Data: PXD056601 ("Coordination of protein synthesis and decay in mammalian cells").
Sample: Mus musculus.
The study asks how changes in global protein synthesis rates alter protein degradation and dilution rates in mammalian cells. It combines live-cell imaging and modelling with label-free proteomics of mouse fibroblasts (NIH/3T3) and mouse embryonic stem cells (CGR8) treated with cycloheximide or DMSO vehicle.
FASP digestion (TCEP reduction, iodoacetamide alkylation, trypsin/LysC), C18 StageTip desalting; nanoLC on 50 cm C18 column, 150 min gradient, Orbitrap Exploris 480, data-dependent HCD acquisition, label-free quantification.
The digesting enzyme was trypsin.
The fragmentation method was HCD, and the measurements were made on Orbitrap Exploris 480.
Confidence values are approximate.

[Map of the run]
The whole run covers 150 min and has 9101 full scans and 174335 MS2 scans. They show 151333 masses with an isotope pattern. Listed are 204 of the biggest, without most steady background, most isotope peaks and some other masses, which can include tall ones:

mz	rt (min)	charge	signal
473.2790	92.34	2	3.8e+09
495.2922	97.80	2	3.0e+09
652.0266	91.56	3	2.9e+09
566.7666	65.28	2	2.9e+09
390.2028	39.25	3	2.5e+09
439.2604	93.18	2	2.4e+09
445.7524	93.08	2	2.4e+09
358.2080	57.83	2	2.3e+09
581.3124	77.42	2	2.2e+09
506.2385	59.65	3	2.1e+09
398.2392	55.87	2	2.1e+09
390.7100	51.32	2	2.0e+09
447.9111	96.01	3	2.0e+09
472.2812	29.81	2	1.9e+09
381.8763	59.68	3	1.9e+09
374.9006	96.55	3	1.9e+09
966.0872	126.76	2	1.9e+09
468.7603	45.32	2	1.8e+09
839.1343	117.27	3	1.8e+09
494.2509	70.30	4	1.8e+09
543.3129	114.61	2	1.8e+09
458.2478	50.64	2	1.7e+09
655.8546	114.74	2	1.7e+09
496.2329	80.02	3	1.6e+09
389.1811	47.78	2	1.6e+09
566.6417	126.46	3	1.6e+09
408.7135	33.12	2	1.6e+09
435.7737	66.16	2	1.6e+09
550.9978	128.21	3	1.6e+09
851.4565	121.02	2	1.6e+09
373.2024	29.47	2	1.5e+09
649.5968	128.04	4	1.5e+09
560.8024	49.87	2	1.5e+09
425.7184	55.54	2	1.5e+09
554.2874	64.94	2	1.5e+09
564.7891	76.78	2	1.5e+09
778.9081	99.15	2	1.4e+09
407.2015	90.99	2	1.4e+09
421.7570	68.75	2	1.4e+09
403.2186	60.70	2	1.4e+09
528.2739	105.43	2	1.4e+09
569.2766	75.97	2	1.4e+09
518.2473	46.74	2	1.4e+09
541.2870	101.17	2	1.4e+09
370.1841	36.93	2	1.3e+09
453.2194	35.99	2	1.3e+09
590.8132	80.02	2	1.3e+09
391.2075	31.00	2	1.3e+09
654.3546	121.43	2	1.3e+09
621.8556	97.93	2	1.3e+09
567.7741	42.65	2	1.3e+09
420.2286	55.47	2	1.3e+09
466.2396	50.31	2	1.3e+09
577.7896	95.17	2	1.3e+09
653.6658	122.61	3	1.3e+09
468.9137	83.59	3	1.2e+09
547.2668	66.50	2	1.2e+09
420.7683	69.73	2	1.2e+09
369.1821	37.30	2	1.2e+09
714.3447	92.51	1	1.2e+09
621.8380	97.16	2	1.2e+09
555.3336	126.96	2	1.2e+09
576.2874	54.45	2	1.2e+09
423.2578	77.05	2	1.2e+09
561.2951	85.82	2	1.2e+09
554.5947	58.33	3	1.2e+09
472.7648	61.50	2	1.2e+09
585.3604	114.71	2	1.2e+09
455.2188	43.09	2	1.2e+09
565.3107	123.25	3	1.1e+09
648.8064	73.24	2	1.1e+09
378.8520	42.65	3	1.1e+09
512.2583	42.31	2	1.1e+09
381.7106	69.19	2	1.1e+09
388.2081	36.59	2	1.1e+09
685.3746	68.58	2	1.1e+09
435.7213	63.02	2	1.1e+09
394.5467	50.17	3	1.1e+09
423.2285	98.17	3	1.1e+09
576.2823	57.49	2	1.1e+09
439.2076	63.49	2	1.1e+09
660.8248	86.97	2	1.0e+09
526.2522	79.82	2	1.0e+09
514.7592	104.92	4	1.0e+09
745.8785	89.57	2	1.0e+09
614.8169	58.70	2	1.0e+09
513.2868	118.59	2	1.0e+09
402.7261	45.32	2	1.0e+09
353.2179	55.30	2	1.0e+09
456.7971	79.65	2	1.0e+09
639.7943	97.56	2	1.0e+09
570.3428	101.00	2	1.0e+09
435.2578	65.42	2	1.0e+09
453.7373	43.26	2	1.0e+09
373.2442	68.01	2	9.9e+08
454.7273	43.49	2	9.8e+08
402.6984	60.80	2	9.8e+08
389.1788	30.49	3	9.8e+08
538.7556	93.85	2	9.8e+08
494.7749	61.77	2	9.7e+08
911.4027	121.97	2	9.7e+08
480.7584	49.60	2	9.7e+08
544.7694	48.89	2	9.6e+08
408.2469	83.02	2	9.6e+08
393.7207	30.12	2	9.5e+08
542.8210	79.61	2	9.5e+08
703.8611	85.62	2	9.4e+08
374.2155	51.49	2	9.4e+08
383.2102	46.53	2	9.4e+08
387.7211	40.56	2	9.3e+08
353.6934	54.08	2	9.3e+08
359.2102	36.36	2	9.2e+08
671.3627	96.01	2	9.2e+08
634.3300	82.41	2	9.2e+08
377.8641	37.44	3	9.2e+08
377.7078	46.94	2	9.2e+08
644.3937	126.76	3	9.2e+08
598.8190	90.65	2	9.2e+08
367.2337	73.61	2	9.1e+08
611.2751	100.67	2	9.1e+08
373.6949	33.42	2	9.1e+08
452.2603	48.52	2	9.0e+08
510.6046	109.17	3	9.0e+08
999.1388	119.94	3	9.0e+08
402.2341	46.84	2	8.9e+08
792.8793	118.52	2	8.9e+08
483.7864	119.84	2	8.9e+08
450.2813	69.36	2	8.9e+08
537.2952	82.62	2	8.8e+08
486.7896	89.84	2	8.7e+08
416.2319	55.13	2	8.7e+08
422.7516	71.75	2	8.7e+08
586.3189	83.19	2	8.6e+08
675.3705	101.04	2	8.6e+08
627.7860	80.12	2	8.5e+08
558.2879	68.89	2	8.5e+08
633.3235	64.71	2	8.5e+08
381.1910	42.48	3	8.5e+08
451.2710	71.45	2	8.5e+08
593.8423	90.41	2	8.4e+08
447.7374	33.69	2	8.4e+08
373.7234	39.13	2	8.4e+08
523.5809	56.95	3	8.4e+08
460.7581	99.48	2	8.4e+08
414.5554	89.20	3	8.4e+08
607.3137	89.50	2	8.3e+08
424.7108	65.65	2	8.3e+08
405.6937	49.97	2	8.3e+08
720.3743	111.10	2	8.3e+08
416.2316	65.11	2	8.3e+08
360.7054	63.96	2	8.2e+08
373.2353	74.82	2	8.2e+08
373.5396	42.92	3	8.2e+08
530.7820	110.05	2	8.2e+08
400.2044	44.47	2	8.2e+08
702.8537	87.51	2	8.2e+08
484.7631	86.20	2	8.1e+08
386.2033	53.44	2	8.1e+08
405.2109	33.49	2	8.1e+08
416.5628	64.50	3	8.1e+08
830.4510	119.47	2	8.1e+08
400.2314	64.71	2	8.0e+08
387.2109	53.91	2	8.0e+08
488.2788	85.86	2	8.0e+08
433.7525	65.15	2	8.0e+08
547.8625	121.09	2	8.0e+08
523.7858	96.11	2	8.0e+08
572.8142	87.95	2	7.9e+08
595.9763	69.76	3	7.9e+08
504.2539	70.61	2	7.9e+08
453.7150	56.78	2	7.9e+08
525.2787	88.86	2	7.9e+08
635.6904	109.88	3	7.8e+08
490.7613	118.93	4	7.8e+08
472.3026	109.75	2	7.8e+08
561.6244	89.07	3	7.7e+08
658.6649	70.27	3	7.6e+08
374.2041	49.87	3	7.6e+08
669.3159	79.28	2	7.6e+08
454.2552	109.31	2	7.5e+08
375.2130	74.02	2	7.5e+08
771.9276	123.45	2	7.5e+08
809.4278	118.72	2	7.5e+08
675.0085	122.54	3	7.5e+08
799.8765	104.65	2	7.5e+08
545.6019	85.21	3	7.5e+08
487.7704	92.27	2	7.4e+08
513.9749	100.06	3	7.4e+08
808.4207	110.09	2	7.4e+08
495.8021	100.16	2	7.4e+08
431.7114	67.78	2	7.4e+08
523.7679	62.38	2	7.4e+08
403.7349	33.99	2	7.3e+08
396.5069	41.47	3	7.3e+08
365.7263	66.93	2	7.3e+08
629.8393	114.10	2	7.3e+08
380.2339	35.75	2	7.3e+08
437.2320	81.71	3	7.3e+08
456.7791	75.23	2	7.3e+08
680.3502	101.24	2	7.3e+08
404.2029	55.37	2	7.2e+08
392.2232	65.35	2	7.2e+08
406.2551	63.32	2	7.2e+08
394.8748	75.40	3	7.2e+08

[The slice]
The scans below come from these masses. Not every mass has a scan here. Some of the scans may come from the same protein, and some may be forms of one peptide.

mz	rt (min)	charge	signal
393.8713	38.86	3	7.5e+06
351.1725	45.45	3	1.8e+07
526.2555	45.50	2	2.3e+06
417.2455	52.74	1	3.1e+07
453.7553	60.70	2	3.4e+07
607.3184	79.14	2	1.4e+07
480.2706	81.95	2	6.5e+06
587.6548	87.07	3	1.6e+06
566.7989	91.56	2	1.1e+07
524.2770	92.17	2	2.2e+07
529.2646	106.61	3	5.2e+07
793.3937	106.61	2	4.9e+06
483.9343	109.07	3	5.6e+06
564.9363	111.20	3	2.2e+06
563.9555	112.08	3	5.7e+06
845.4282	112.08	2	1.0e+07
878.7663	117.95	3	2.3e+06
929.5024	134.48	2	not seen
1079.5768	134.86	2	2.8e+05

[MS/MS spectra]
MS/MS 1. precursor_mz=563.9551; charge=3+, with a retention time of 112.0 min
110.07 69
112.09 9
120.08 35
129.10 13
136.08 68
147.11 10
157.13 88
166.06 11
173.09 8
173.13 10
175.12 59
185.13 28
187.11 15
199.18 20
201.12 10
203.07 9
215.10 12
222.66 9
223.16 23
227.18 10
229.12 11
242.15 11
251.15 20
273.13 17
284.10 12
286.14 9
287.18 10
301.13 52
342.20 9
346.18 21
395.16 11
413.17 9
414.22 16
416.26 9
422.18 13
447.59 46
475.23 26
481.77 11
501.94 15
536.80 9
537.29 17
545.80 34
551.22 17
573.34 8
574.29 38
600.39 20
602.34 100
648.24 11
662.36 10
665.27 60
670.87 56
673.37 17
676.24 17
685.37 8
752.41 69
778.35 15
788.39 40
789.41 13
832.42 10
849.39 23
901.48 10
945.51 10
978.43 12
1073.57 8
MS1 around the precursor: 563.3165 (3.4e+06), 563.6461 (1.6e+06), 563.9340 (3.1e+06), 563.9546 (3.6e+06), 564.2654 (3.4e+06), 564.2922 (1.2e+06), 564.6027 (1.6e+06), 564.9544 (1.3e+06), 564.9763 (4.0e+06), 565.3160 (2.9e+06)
Sequence: ILDVASLEALNEC(cam)SR
Posterior probability: 0.99
From: Stalled ribosome sensor GCN1 (Gcn1, E9PVA8)
Fragment ions:
y1: 175.12
y3: 422.18
y4: 551.22
y5: 665.27
y6: 778.35
y7: 849.39
y8: 978.43
b2: 227.18
b3: 342.20
y5-NH3: 648.24
a2: 199.18
Imm-R-NH3: 112.09

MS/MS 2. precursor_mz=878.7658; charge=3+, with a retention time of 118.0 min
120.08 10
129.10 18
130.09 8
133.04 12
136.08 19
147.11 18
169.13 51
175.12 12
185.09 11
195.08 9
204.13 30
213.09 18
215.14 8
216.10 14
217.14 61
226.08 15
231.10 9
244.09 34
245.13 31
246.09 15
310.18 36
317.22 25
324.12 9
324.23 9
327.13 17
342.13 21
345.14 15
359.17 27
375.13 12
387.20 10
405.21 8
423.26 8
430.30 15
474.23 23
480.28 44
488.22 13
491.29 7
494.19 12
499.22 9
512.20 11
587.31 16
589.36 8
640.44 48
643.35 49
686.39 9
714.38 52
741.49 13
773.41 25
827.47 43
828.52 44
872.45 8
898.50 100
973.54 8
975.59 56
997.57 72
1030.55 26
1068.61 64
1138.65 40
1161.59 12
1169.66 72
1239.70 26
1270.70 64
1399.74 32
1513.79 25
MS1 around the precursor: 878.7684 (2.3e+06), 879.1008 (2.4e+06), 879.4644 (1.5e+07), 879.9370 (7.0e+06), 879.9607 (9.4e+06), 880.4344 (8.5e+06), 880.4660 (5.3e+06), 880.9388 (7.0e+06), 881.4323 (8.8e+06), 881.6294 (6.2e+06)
Sequence: ITTQSPLNQSSMNAMGSLSVLSPDR
Posterior probability: 0.90
From: Stalled ribosome sensor GCN1 (Gcn1, E9PVA8)
Fragment ions:
y1: 175.12
y3: 387.20
y4: 474.23
y5: 587.31
y6: 686.39
y7: 773.41
y9: 973.54
y10: 1030.55
y11: 1161.59
b2: 215.14
Probable co-eluting peptide: LMNETTAVALAYGIYK/2 at m/z 879.46, with y1 147.11, b2 245.13, y2 310.18, b3 359.17, y4 480.28, b4 488.22, y5 643.35, y6 714.38, y7 827.47, y8 898.50, y9 997.57, y10 1068.61, y11 1169.66, y12 1270.70, y13 1399.74, y14 1513.79

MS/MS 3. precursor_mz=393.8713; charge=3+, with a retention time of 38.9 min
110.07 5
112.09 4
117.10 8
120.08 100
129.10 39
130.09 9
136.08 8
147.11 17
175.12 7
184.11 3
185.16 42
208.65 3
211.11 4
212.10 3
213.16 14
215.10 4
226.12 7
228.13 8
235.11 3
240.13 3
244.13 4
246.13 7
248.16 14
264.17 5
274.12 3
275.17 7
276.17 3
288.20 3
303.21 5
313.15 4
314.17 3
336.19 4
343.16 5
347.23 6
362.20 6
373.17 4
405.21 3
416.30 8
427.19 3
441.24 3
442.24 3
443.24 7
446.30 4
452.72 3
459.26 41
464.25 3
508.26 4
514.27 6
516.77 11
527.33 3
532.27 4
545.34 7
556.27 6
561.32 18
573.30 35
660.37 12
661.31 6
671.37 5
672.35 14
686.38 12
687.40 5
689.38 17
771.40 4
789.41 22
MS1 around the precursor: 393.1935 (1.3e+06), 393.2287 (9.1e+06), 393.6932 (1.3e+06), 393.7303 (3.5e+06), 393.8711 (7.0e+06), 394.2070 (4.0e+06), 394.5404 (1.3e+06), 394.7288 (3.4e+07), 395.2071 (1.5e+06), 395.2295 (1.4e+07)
Sequence: FDKEDEIRK
Posterior probability: 0.99
From: Stalled ribosome sensor GCN1 (Gcn1, E9PVA8)
Fragment ions:
y1: 147.11
y2: 303.21
y3: 416.30
y3++: 208.65
y4: 545.34
y5: 660.37
y6: 789.41
y7++: 459.26
y8++: 516.77
y1-H2O: 129.10
y1-NH3: 130.09
y4-H2O: 527.33
y4-H2O++: 264.17
y6-H2O: 771.40
y8-NH3++: 508.26
a2: 235.11
internal DKE: 373.17
Imm-R-NH3: 112.09
Imm-F: 120.08
Probable co-eluting peptide: VQDVVTK/2 at m/z 394.73, with b2 228.13, y2 248.16, b3 343.16, y3 347.23, y4 446.30, y5 561.32, y6 689.38

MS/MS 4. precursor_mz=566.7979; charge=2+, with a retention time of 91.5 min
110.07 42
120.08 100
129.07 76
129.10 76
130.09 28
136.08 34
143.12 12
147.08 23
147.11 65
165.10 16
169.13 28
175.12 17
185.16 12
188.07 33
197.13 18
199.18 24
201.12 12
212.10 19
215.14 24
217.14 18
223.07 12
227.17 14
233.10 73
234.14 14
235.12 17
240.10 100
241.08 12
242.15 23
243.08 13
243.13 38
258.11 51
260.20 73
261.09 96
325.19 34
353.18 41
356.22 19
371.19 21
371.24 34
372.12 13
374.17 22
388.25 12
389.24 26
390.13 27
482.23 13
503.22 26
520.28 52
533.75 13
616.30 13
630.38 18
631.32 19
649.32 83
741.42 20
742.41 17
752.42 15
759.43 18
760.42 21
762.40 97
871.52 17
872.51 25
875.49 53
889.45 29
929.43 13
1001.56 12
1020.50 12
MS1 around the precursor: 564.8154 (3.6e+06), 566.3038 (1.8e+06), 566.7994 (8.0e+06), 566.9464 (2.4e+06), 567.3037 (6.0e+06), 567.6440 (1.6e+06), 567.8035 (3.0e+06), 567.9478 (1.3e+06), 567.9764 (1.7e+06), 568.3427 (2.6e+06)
Sequence: EQIIEMELK
Posterior probability: 0.99
From: Stalled ribosome sensor GCN1 (Gcn1, E9PVA8)
Fragment ions:
y1: 147.11
y2: 260.20
y3: 389.24
y4: 520.28
y5: 649.32
y6: 762.40
y7: 875.49
b2: 258.11
b3: 371.19
y1-H2O: 129.10
y1-NH3: 130.09
y5-H2O: 631.32
b2-H2O: 240.10
b2-NH3: 241.08
b3-H2O: 353.18
internal IIE: 356.22
internal EME-H2O: 372.12
internal IEM: 374.17
internal EME: 390.13
internal IEME: 503.22

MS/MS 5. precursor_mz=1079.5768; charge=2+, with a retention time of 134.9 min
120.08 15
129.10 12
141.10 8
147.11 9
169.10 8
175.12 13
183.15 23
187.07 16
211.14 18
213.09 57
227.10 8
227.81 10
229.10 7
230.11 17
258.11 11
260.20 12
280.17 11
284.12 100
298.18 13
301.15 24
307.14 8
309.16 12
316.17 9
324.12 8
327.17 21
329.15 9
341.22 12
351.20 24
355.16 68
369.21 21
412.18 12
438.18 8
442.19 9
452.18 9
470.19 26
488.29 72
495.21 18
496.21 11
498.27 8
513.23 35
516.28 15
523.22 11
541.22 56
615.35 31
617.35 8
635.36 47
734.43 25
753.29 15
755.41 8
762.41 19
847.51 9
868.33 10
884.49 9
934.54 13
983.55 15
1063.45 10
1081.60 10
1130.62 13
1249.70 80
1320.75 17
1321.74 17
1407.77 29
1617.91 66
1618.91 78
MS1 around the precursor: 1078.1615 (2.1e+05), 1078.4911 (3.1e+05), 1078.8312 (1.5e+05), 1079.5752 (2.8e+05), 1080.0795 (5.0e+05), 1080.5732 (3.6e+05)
Sequence: GEPDAAPLSAPAFSLVFPMLK
Posterior probability: 0.90
From: Stalled ribosome sensor GCN1 (Gcn1, E9PVA8)
Fragment ions:
y1: 147.11
y2: 260.20
y4: 488.29
y5: 635.36
y6: 734.43
y7: 847.51
y8: 934.54
y9: 1081.60
y11: 1249.70
y12: 1320.75
y13: 1407.77
y15: 1617.91
b2: 187.07
b3: 284.12
b5: 470.19
b6: 541.22
y1-H2O: 129.10
b5-H2O: 452.18
b6-H2O: 523.22
a5: 442.19
a6: 513.23
internal AP-CO: 141.10
internal AP: 169.10
internal PL-CO: 183.15
internal PL: 211.14
internal PD: 213.09
internal EP: 227.10
internal PM: 229.10
internal DAA: 258.11
internal PLS-H2O: 280.17
internal PLS: 298.18
internal PAF: 316.17
internal SAPA: 327.17
internal PDAA: 355.16
internal APLS: 369.21
internal PAFSL: 516.28
internal PAFSLV: 615.35
Imm-F: 120.08
y15 isotope: 1618.91

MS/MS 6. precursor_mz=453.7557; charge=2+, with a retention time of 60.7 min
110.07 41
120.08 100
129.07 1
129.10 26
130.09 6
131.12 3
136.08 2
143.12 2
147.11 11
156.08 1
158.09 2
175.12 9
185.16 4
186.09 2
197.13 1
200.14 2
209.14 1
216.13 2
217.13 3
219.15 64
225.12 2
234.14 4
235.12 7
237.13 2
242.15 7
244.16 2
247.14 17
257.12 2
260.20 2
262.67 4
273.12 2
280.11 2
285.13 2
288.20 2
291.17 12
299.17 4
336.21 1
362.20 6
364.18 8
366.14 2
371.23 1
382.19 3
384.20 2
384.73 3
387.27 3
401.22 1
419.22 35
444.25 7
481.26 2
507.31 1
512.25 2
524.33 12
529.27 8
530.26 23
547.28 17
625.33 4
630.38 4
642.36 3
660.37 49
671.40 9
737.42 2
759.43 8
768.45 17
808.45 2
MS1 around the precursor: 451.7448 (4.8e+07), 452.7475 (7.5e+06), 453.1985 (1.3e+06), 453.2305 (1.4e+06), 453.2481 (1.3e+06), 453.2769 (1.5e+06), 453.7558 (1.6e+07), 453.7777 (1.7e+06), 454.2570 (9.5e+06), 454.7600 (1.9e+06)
Sequence: FVIQGAGSK
Posterior probability: 0.99
From: Stalled ribosome sensor GCN1 (Gcn1, E9PVA8)
Fragment ions:
y1: 147.11
y2: 234.14
y3: 291.17
y4: 362.20
y5: 419.22
y6: 547.28
y7: 660.37
y8: 759.43
b2: 247.14
y1-H2O: 129.10
y1-NH3: 130.09
y2-H2O: 216.13
y5-H2O: 401.22
y6-H2O: 529.27
y6-NH3: 530.26
y7-H2O: 642.36
a2: 219.15
internal GA: 129.07
internal QG-CO: 158.09
internal QG: 186.09
internal IQ: 242.15
internal QGA: 257.12
internal GAGS: 273.12
internal IQG: 299.17
Imm-F: 120.08

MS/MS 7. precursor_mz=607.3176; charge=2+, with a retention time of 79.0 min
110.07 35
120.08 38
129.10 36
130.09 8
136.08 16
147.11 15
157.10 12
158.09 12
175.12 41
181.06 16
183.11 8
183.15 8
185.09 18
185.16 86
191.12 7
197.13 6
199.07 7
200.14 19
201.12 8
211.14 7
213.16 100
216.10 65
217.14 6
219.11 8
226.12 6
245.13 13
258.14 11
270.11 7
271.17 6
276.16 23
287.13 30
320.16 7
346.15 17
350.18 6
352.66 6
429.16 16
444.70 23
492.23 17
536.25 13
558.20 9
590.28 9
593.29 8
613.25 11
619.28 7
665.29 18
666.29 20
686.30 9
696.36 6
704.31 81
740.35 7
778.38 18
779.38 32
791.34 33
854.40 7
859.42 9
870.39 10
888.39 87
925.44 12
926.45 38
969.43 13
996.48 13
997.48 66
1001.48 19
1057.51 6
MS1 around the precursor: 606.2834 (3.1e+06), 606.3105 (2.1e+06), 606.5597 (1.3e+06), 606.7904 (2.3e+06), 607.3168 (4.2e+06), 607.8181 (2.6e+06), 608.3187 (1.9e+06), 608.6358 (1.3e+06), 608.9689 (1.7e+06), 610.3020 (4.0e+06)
Sequence: LVLPSPDTDEK
Posterior probability: 0.99
From: Stalled ribosome sensor GCN1 (Gcn1, E9PVA8)
Fragment ions:
y1: 147.11
y4: 492.23
y6: 704.31
y6++: 352.66
y7: 791.34
y8: 888.39
y8++: 444.70
y9: 1001.48
b2: 213.16
y1-H2O: 129.10
y1-NH3: 130.09
y2-H2O: 258.14
y6-H2O: 686.30
y8-H2O: 870.39
a2: 185.16
internal PDTD: 429.16
internal PDTDE: 558.20
internal PSPDTD: 613.25

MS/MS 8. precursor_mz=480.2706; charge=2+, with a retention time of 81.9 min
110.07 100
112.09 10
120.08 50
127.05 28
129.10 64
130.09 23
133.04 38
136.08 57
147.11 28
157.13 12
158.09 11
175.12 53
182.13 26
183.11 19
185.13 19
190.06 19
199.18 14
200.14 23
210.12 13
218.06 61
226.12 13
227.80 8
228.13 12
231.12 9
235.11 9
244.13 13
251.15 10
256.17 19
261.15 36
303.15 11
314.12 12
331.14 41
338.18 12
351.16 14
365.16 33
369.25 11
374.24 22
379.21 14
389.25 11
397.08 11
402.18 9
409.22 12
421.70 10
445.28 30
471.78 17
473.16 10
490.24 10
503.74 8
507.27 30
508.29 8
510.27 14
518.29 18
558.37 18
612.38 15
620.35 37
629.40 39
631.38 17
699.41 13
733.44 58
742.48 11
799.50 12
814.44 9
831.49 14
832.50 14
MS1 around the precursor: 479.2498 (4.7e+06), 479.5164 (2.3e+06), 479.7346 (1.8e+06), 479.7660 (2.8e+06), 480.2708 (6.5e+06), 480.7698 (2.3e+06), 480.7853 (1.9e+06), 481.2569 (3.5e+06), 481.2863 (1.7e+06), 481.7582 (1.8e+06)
Sequence: C(cam)GLALALNK
Posterior probability: 0.99
From: Stalled ribosome sensor GCN1 (Gcn1, E9PVA8)
Fragment ions:
y1: 147.11
y2: 261.15
y3: 374.24
y4: 445.28
y5: 558.37
y6: 629.40
y7: 742.48
y8: 799.50
b2: 218.06
b3: 331.14
b4: 402.18
y1-H2O: 129.10
y1-NH3: 130.09
y2-NH3: 244.13
a1: 133.04
a2: 190.06
a3: 303.15
internal ALA: 256.17
internal LALA: 369.25
Probable co-eluting peptide: KHLEINPDHSIIETLR/4 at m/z 479.52, with y1 175.12, y3 389.25, b4 508.29, y4 518.29, y5 631.38, y7 831.49

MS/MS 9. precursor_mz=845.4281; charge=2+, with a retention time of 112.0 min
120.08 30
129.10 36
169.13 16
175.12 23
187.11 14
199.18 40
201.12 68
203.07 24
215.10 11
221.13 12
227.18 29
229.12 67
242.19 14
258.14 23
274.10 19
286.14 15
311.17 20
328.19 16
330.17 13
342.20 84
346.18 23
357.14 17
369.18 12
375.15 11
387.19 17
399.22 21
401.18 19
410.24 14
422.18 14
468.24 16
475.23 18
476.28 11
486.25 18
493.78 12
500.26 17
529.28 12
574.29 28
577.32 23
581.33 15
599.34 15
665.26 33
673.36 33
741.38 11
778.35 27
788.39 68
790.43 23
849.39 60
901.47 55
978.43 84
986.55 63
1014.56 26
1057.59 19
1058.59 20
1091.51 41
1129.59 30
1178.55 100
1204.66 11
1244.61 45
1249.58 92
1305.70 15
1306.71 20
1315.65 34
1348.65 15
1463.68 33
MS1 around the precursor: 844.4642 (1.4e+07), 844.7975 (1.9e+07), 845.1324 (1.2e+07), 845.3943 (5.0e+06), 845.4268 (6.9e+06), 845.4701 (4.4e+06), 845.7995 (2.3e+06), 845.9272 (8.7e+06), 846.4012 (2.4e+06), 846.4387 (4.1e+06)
The same neutral mass as scan 1, in a different charge state and at about the same time. Shared peaks include scan 1's b2, b3, y1, y3, y5, y6, y7 and y8.
Sequence: ILDVASLEALNEC(cam)SR
Posterior probability: 0.99
From: Stalled ribosome sensor GCN1 (Gcn1, E9PVA8)
Fragment ions:
y1: 175.12
y3: 422.18
y5: 665.26
y6: 778.35
y7: 849.39
y8: 978.43
y9: 1091.51
y10: 1178.55
y11: 1249.58
y12: 1348.65
y13: 1463.68
b2: 227.18
b3: 342.20
b6: 599.34
b6-H2O: 581.33
a2: 199.18
internal VAS: 258.14
internal DVA: 286.14
internal LDV: 328.19
internal LDVA: 399.22
Probable co-eluting peptide: VETGVLKPGM(ox)VVTFAPVNVTTEVK/3 at m/z 844.46, with b2 229.12, b3 330.17, b4 387.19, b5 486.25, y5 577.32, y7 790.43, y9 986.55, y10 1057.59, y11 1204.66, y12 1305.70

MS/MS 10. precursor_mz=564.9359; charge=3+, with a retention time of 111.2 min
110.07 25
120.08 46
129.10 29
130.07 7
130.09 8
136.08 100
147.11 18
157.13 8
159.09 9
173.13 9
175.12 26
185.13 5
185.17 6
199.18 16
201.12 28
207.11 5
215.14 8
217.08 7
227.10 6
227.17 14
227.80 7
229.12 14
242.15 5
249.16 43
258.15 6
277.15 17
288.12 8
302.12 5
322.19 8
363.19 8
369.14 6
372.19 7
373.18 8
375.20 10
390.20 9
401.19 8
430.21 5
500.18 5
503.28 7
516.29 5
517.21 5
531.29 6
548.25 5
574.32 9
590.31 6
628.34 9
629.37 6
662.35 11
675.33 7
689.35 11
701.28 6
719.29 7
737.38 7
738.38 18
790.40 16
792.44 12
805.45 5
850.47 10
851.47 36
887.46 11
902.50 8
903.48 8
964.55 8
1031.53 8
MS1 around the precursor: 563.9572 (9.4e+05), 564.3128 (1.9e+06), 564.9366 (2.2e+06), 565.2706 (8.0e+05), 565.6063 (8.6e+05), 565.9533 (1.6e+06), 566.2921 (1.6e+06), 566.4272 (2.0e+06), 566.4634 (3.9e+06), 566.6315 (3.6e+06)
Sequence: QQEMMAALTDAIQDK
Posterior probability: 0.99
From: Stalled ribosome sensor GCN1 (Gcn1, E9PVA8)
Fragment ions:
y1: 147.11
y3: 390.20
y4: 503.28
y5: 574.32
y6: 689.35
y7: 790.40
y8: 903.48
b4: 517.21
b6: 719.29
y1-H2O: 129.10
y1-NH3: 130.09
y3-H2O: 372.19
y3-NH3: 373.18
b3-NH3: 369.14
b4-NH3: 500.18
b6-H2O: 701.28
Probable co-eluting peptide: YLLFNLSEK/2 at m/z 563.81, with b2 277.15, y3 363.19, y5 590.31, y6 737.38, y7 850.47, b7 851.47

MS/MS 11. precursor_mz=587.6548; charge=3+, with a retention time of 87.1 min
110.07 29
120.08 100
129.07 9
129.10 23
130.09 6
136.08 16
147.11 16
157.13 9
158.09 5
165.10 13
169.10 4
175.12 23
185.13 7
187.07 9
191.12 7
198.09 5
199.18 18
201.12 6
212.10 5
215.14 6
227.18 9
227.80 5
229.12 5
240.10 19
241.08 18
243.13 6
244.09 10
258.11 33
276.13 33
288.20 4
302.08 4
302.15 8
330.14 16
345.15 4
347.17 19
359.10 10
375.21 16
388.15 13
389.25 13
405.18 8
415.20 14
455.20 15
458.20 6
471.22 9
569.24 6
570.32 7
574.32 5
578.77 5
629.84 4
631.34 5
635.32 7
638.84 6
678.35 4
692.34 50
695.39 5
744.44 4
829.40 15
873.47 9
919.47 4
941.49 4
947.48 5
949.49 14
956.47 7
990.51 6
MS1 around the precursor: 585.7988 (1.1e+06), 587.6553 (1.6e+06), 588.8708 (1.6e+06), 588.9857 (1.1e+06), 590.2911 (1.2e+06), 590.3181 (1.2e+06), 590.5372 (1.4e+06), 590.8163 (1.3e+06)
Sequence: EQIIEMELKEEIKK isolated at M+1
Posterior probability: 0.90
From: Stalled ribosome sensor GCN1 (Gcn1, E9PVA8)
Fragment ions:
y1: 147.11
y9++: 574.32
y10++: 638.84
y11++: 695.39
b2: 258.11
y1-H2O: 129.10
y1-NH3: 130.09
y10-H2O++: 629.84
b2-H2O: 240.10
b2-NH3: 241.08

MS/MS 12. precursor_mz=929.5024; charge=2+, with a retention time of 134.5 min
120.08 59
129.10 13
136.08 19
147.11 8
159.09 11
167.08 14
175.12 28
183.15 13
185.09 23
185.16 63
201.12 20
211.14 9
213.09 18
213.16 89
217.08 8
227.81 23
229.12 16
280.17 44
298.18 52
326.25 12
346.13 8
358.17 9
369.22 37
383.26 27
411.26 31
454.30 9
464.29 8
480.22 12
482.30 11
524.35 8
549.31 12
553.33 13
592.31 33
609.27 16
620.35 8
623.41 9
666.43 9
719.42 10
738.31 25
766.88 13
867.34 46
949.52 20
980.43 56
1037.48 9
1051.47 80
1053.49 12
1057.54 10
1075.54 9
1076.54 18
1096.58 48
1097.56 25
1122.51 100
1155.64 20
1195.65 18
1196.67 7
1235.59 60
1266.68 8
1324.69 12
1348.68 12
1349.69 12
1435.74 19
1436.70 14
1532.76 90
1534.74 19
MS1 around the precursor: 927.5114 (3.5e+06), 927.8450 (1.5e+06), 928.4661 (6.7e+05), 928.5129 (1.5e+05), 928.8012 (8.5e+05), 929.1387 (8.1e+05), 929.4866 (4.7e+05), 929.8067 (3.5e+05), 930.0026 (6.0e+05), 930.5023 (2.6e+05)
Sequence: LVLPSLLAALEEESW(diox)R
Posterior probability: 0.90
From: Stalled ribosome sensor GCN1 (Gcn1, E9PVA8)
Fragment ions:
y1: 175.12
y3: 480.22
y4: 609.27
y5: 738.31
y6: 867.34
y7: 980.43
y8: 1051.47
y9: 1122.51
y10: 1235.59
y11: 1348.68
y13: 1532.76
y13++: 766.88
b2: 213.16
b3: 326.25
b6: 623.41
a2: 185.16
internal PS-H2O: 167.08
internal LP-CO: 183.15
internal PS: 185.09
internal SL: 201.12
internal LP: 211.14
internal ES: 217.08
internal LPS-H2O: 280.17
internal LPS: 298.18
internal EES: 346.13
internal LPSL: 411.26
internal PSLLAA: 553.33
Imm-W: 159.09
y11 isotope: 1349.69

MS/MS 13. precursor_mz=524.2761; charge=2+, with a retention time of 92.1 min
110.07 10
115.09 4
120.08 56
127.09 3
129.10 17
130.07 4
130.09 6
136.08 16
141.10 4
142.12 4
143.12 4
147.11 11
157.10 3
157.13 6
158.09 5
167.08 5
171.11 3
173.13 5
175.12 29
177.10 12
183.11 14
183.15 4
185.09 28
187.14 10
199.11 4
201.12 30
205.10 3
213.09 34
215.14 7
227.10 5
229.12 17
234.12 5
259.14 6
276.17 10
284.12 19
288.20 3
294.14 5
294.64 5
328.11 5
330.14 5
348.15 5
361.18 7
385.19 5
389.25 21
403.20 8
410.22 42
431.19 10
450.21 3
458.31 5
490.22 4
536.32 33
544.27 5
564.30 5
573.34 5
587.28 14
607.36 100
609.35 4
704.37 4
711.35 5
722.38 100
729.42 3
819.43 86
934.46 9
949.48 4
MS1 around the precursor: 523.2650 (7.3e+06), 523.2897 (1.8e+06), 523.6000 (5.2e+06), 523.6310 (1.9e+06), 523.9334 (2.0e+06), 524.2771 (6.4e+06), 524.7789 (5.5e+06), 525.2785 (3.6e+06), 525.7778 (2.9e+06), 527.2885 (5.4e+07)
Sequence: IDPDAFITR
Posterior probability: 0.99
From: Stalled ribosome sensor GCN1 (Gcn1, E9PVA8)
Fragment ions:
y1: 175.12
y2: 276.17
y3: 389.25
y4: 536.32
y5: 607.36
y6: 722.38
y7: 819.43
y7++: 410.22
y8: 934.46
b2: 229.12
y1-NH3: 158.09
y2-NH3: 259.14
y6-H2O: 704.37
a2: 201.12
internal DP-CO: 185.09
internal IT-CO: 187.14
internal DP: 213.09
internal IT: 215.14
internal PDA: 284.12
internal DPD: 328.11
internal PDAF: 431.19
internal PDAFI: 544.27
Imm-F: 120.08

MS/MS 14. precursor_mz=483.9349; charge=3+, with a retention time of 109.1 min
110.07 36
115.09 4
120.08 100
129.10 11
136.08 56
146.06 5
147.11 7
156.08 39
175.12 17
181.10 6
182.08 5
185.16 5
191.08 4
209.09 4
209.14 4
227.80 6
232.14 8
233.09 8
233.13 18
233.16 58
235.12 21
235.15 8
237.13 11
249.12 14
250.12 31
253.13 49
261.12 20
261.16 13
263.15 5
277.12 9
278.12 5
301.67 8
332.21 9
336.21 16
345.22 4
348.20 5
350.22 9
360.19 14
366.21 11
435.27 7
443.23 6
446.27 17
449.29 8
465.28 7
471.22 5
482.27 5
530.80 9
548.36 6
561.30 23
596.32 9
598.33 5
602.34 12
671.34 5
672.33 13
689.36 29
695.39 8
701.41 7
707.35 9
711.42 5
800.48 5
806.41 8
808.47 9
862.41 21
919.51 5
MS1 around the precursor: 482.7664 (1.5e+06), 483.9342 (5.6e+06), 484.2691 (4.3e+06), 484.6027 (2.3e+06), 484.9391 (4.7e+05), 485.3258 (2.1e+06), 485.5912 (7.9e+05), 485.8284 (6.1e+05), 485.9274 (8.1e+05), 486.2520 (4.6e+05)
Sequence: LFEPYVVHVLPH
Posterior probability: 0.99
From: Stalled ribosome sensor GCN1 (Gcn1, E9PVA8)
Fragment ions:
y1: 156.08
y2: 253.13
y3: 366.21
y4: 465.28
y5: 602.34
y5++: 301.67
y6: 701.41
y7: 800.48
y8++: 482.27
y9++: 530.80
b2: 261.16
y2-H2O: 235.12
a2: 233.16
internal VH-CO: 209.14
internal PY-CO: 233.13
internal VH: 237.13
internal FE-CO: 249.12
internal PY: 261.12
internal FE: 277.12
internal VVH: 336.21
internal HVL: 350.22
internal PYV: 360.19
internal VVHV: 435.27
internal VHVL: 449.29
internal PYVVH: 596.32
internal PYVVHV: 695.39
Imm-H: 110.07
Imm-F: 120.08
Imm-Y: 136.08

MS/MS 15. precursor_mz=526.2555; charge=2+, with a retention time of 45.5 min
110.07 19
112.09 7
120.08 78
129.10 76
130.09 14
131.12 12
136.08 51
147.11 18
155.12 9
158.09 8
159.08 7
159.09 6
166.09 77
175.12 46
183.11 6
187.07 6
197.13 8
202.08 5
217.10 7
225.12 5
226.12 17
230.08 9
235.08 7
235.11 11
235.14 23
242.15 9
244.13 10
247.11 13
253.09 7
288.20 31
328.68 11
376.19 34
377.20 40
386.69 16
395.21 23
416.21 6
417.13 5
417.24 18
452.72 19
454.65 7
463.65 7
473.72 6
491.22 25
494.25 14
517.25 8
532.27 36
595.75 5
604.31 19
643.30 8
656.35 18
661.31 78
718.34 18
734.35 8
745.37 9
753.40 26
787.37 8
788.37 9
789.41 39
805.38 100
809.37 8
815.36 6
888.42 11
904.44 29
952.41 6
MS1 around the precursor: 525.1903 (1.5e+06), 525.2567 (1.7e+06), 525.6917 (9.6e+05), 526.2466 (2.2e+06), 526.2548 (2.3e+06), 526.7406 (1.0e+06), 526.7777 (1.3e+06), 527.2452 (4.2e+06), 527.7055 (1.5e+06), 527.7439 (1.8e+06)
Compared with scan 3, this peptide measures about 128.10 Da lighter. Shifted by that mass: scan 3's y2 to 175.12 (y1 here), y3 to 288.20 (y2 here), y4 to 417.24 (y3 here), y5 to 532.27 (y4 here), y6 to 661.31 (y5 here).
Sequence: FDKEDEIR
Posterior probability: 0.99
From: Stalled ribosome sensor GCN1 (Gcn1, E9PVA8)
Fragment ions:
y1: 175.12
y2: 288.20
y3: 417.24
y4: 532.27
y5: 661.31
y6: 789.41
y6++: 395.21
y7: 904.44
y7++: 452.72
y1-NH3: 158.09
y5-H2O: 643.30
y6-NH3++: 386.69
a2: 235.11
precursor-H2O++: 517.25
Imm-R-NH3: 112.09
Imm-F: 120.08
Probable co-eluting peptide: VM(ox)SNLDSNR/2 at m/z 526.24, with b2 247.11, y3 376.19, y4 491.22, y5 604.31, y6 718.34, y7 805.38, y8 952.41

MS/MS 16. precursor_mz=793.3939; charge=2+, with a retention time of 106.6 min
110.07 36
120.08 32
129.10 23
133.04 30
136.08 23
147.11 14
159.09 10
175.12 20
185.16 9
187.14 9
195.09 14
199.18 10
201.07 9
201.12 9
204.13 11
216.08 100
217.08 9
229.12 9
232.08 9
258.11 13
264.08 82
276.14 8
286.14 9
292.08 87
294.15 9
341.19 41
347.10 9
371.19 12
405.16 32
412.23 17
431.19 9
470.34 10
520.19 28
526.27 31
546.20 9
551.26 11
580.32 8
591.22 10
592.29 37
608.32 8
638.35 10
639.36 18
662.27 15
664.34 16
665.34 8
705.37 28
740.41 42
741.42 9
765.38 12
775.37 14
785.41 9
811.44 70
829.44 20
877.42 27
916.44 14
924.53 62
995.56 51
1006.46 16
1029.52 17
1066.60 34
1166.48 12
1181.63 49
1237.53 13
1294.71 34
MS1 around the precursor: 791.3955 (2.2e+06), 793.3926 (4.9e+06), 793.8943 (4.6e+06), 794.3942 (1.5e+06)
Sequence: C(cam)MLDAALATLNAHGK
Posterior probability: 0.99
From: Stalled ribosome sensor GCN1 (Gcn1, E9PVA8)
Fragment ions:
y1: 147.11
y2: 204.13
y3: 341.19
y4: 412.23
y5: 526.27
y6: 639.36
y7: 740.41
y8: 811.44
y9: 924.53
y10: 995.56
y11: 1066.60
y12: 1181.63
y13: 1294.71
b2: 292.08
b3: 405.16
b4: 520.19
b6: 662.27
y1-H2O: 129.10
a1: 133.04
a2: 264.08
internal HG: 195.09
internal LD-CO: 201.12
internal LD: 229.12
internal DAA: 258.11
internal LDAA: 371.19
Imm-H: 110.07

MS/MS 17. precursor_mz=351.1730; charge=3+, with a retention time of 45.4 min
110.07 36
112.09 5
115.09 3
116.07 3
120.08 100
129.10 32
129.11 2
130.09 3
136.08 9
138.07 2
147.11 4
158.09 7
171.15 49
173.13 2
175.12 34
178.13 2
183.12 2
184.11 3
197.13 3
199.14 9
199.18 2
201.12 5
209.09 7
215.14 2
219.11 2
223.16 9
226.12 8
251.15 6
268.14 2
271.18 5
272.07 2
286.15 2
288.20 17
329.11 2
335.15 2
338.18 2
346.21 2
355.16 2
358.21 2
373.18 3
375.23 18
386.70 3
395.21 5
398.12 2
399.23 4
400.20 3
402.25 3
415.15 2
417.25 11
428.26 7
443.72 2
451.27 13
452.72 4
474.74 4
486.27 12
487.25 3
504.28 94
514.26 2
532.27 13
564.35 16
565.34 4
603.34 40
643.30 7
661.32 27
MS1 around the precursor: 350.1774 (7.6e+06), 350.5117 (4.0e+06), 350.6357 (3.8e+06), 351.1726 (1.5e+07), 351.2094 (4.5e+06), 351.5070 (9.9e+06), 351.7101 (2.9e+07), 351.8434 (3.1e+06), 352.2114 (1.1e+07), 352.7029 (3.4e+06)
Same neutral mass as scan 15, at another charge and at about the same time. Shared peaks include scan 15's y1, y2, y3, y4, y5, y6++ and y7++.
Sequence: FDKEDEIR
Posterior probability: 0.99
From: Stalled ribosome sensor GCN1 (Gcn1, E9PVA8)
Fragment ions:
y1: 175.12
y2: 288.20
y3: 417.25
y4: 532.27
y5: 661.32
y6++: 395.21
y7++: 452.72
y1-NH3: 158.09
y2-NH3: 271.18
y3-H2O: 399.23
y4-H2O: 514.26
y5-H2O: 643.30
y6-NH3++: 386.70
y7-H2O++: 443.72
Imm-R-NH3: 112.09
Imm-F: 120.08
Imm-R: 129.11

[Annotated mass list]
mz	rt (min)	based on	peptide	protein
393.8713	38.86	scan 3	FDKEDEIRK	Gcn1
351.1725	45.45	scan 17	FDKEDEIR	Gcn1
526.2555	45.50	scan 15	FDKEDEIR	Gcn1
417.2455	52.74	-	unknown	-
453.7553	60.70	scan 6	FVIQGAGSK	Gcn1
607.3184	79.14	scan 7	LVLPSPDTDEK	Gcn1
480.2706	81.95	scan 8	C(cam)GLALALNK	Gcn1
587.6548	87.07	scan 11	EQIIEMELKEEIKK isolated at M+1	Gcn1
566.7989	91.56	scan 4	EQIIEMELK	Gcn1
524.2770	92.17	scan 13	IDPDAFITR	Gcn1
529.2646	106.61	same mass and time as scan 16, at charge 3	C(cam)MLDAALATLNAHGK	Gcn1
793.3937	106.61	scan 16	C(cam)MLDAALATLNAHGK	Gcn1
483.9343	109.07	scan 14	LFEPYVVHVLPH	Gcn1
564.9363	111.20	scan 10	QQEMMAALTDAIQDK	Gcn1
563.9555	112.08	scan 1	ILDVASLEALNEC(cam)SR	Gcn1
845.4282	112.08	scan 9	ILDVASLEALNEC(cam)SR	Gcn1
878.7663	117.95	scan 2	ITTQSPLNQSSMNAMGSLSVLSPDR	Gcn1
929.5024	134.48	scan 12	LVLPSLLAALEEESW(diox)R	Gcn1
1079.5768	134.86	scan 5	GEPDAAPLSAPAFSLVFPMLK	Gcn1

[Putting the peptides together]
- Scans 1, 2, 3, 4, 5, 6, 7, 8, 9, 10, 11, 12, 13, 14, 15, 16 and 17: 15 peptides of Stalled ribosome sensor GCN1 (Gcn1, E9PVA8). These scans cover residues 696-704, 713-737, 803-816, 966-986, 1111-1121, 1135-1143, 1235-1243, 1275-1289, 1415-1429, 1452-1463, 1497-1512, 2410-2418 and 2635-2649 of its 2671 residues.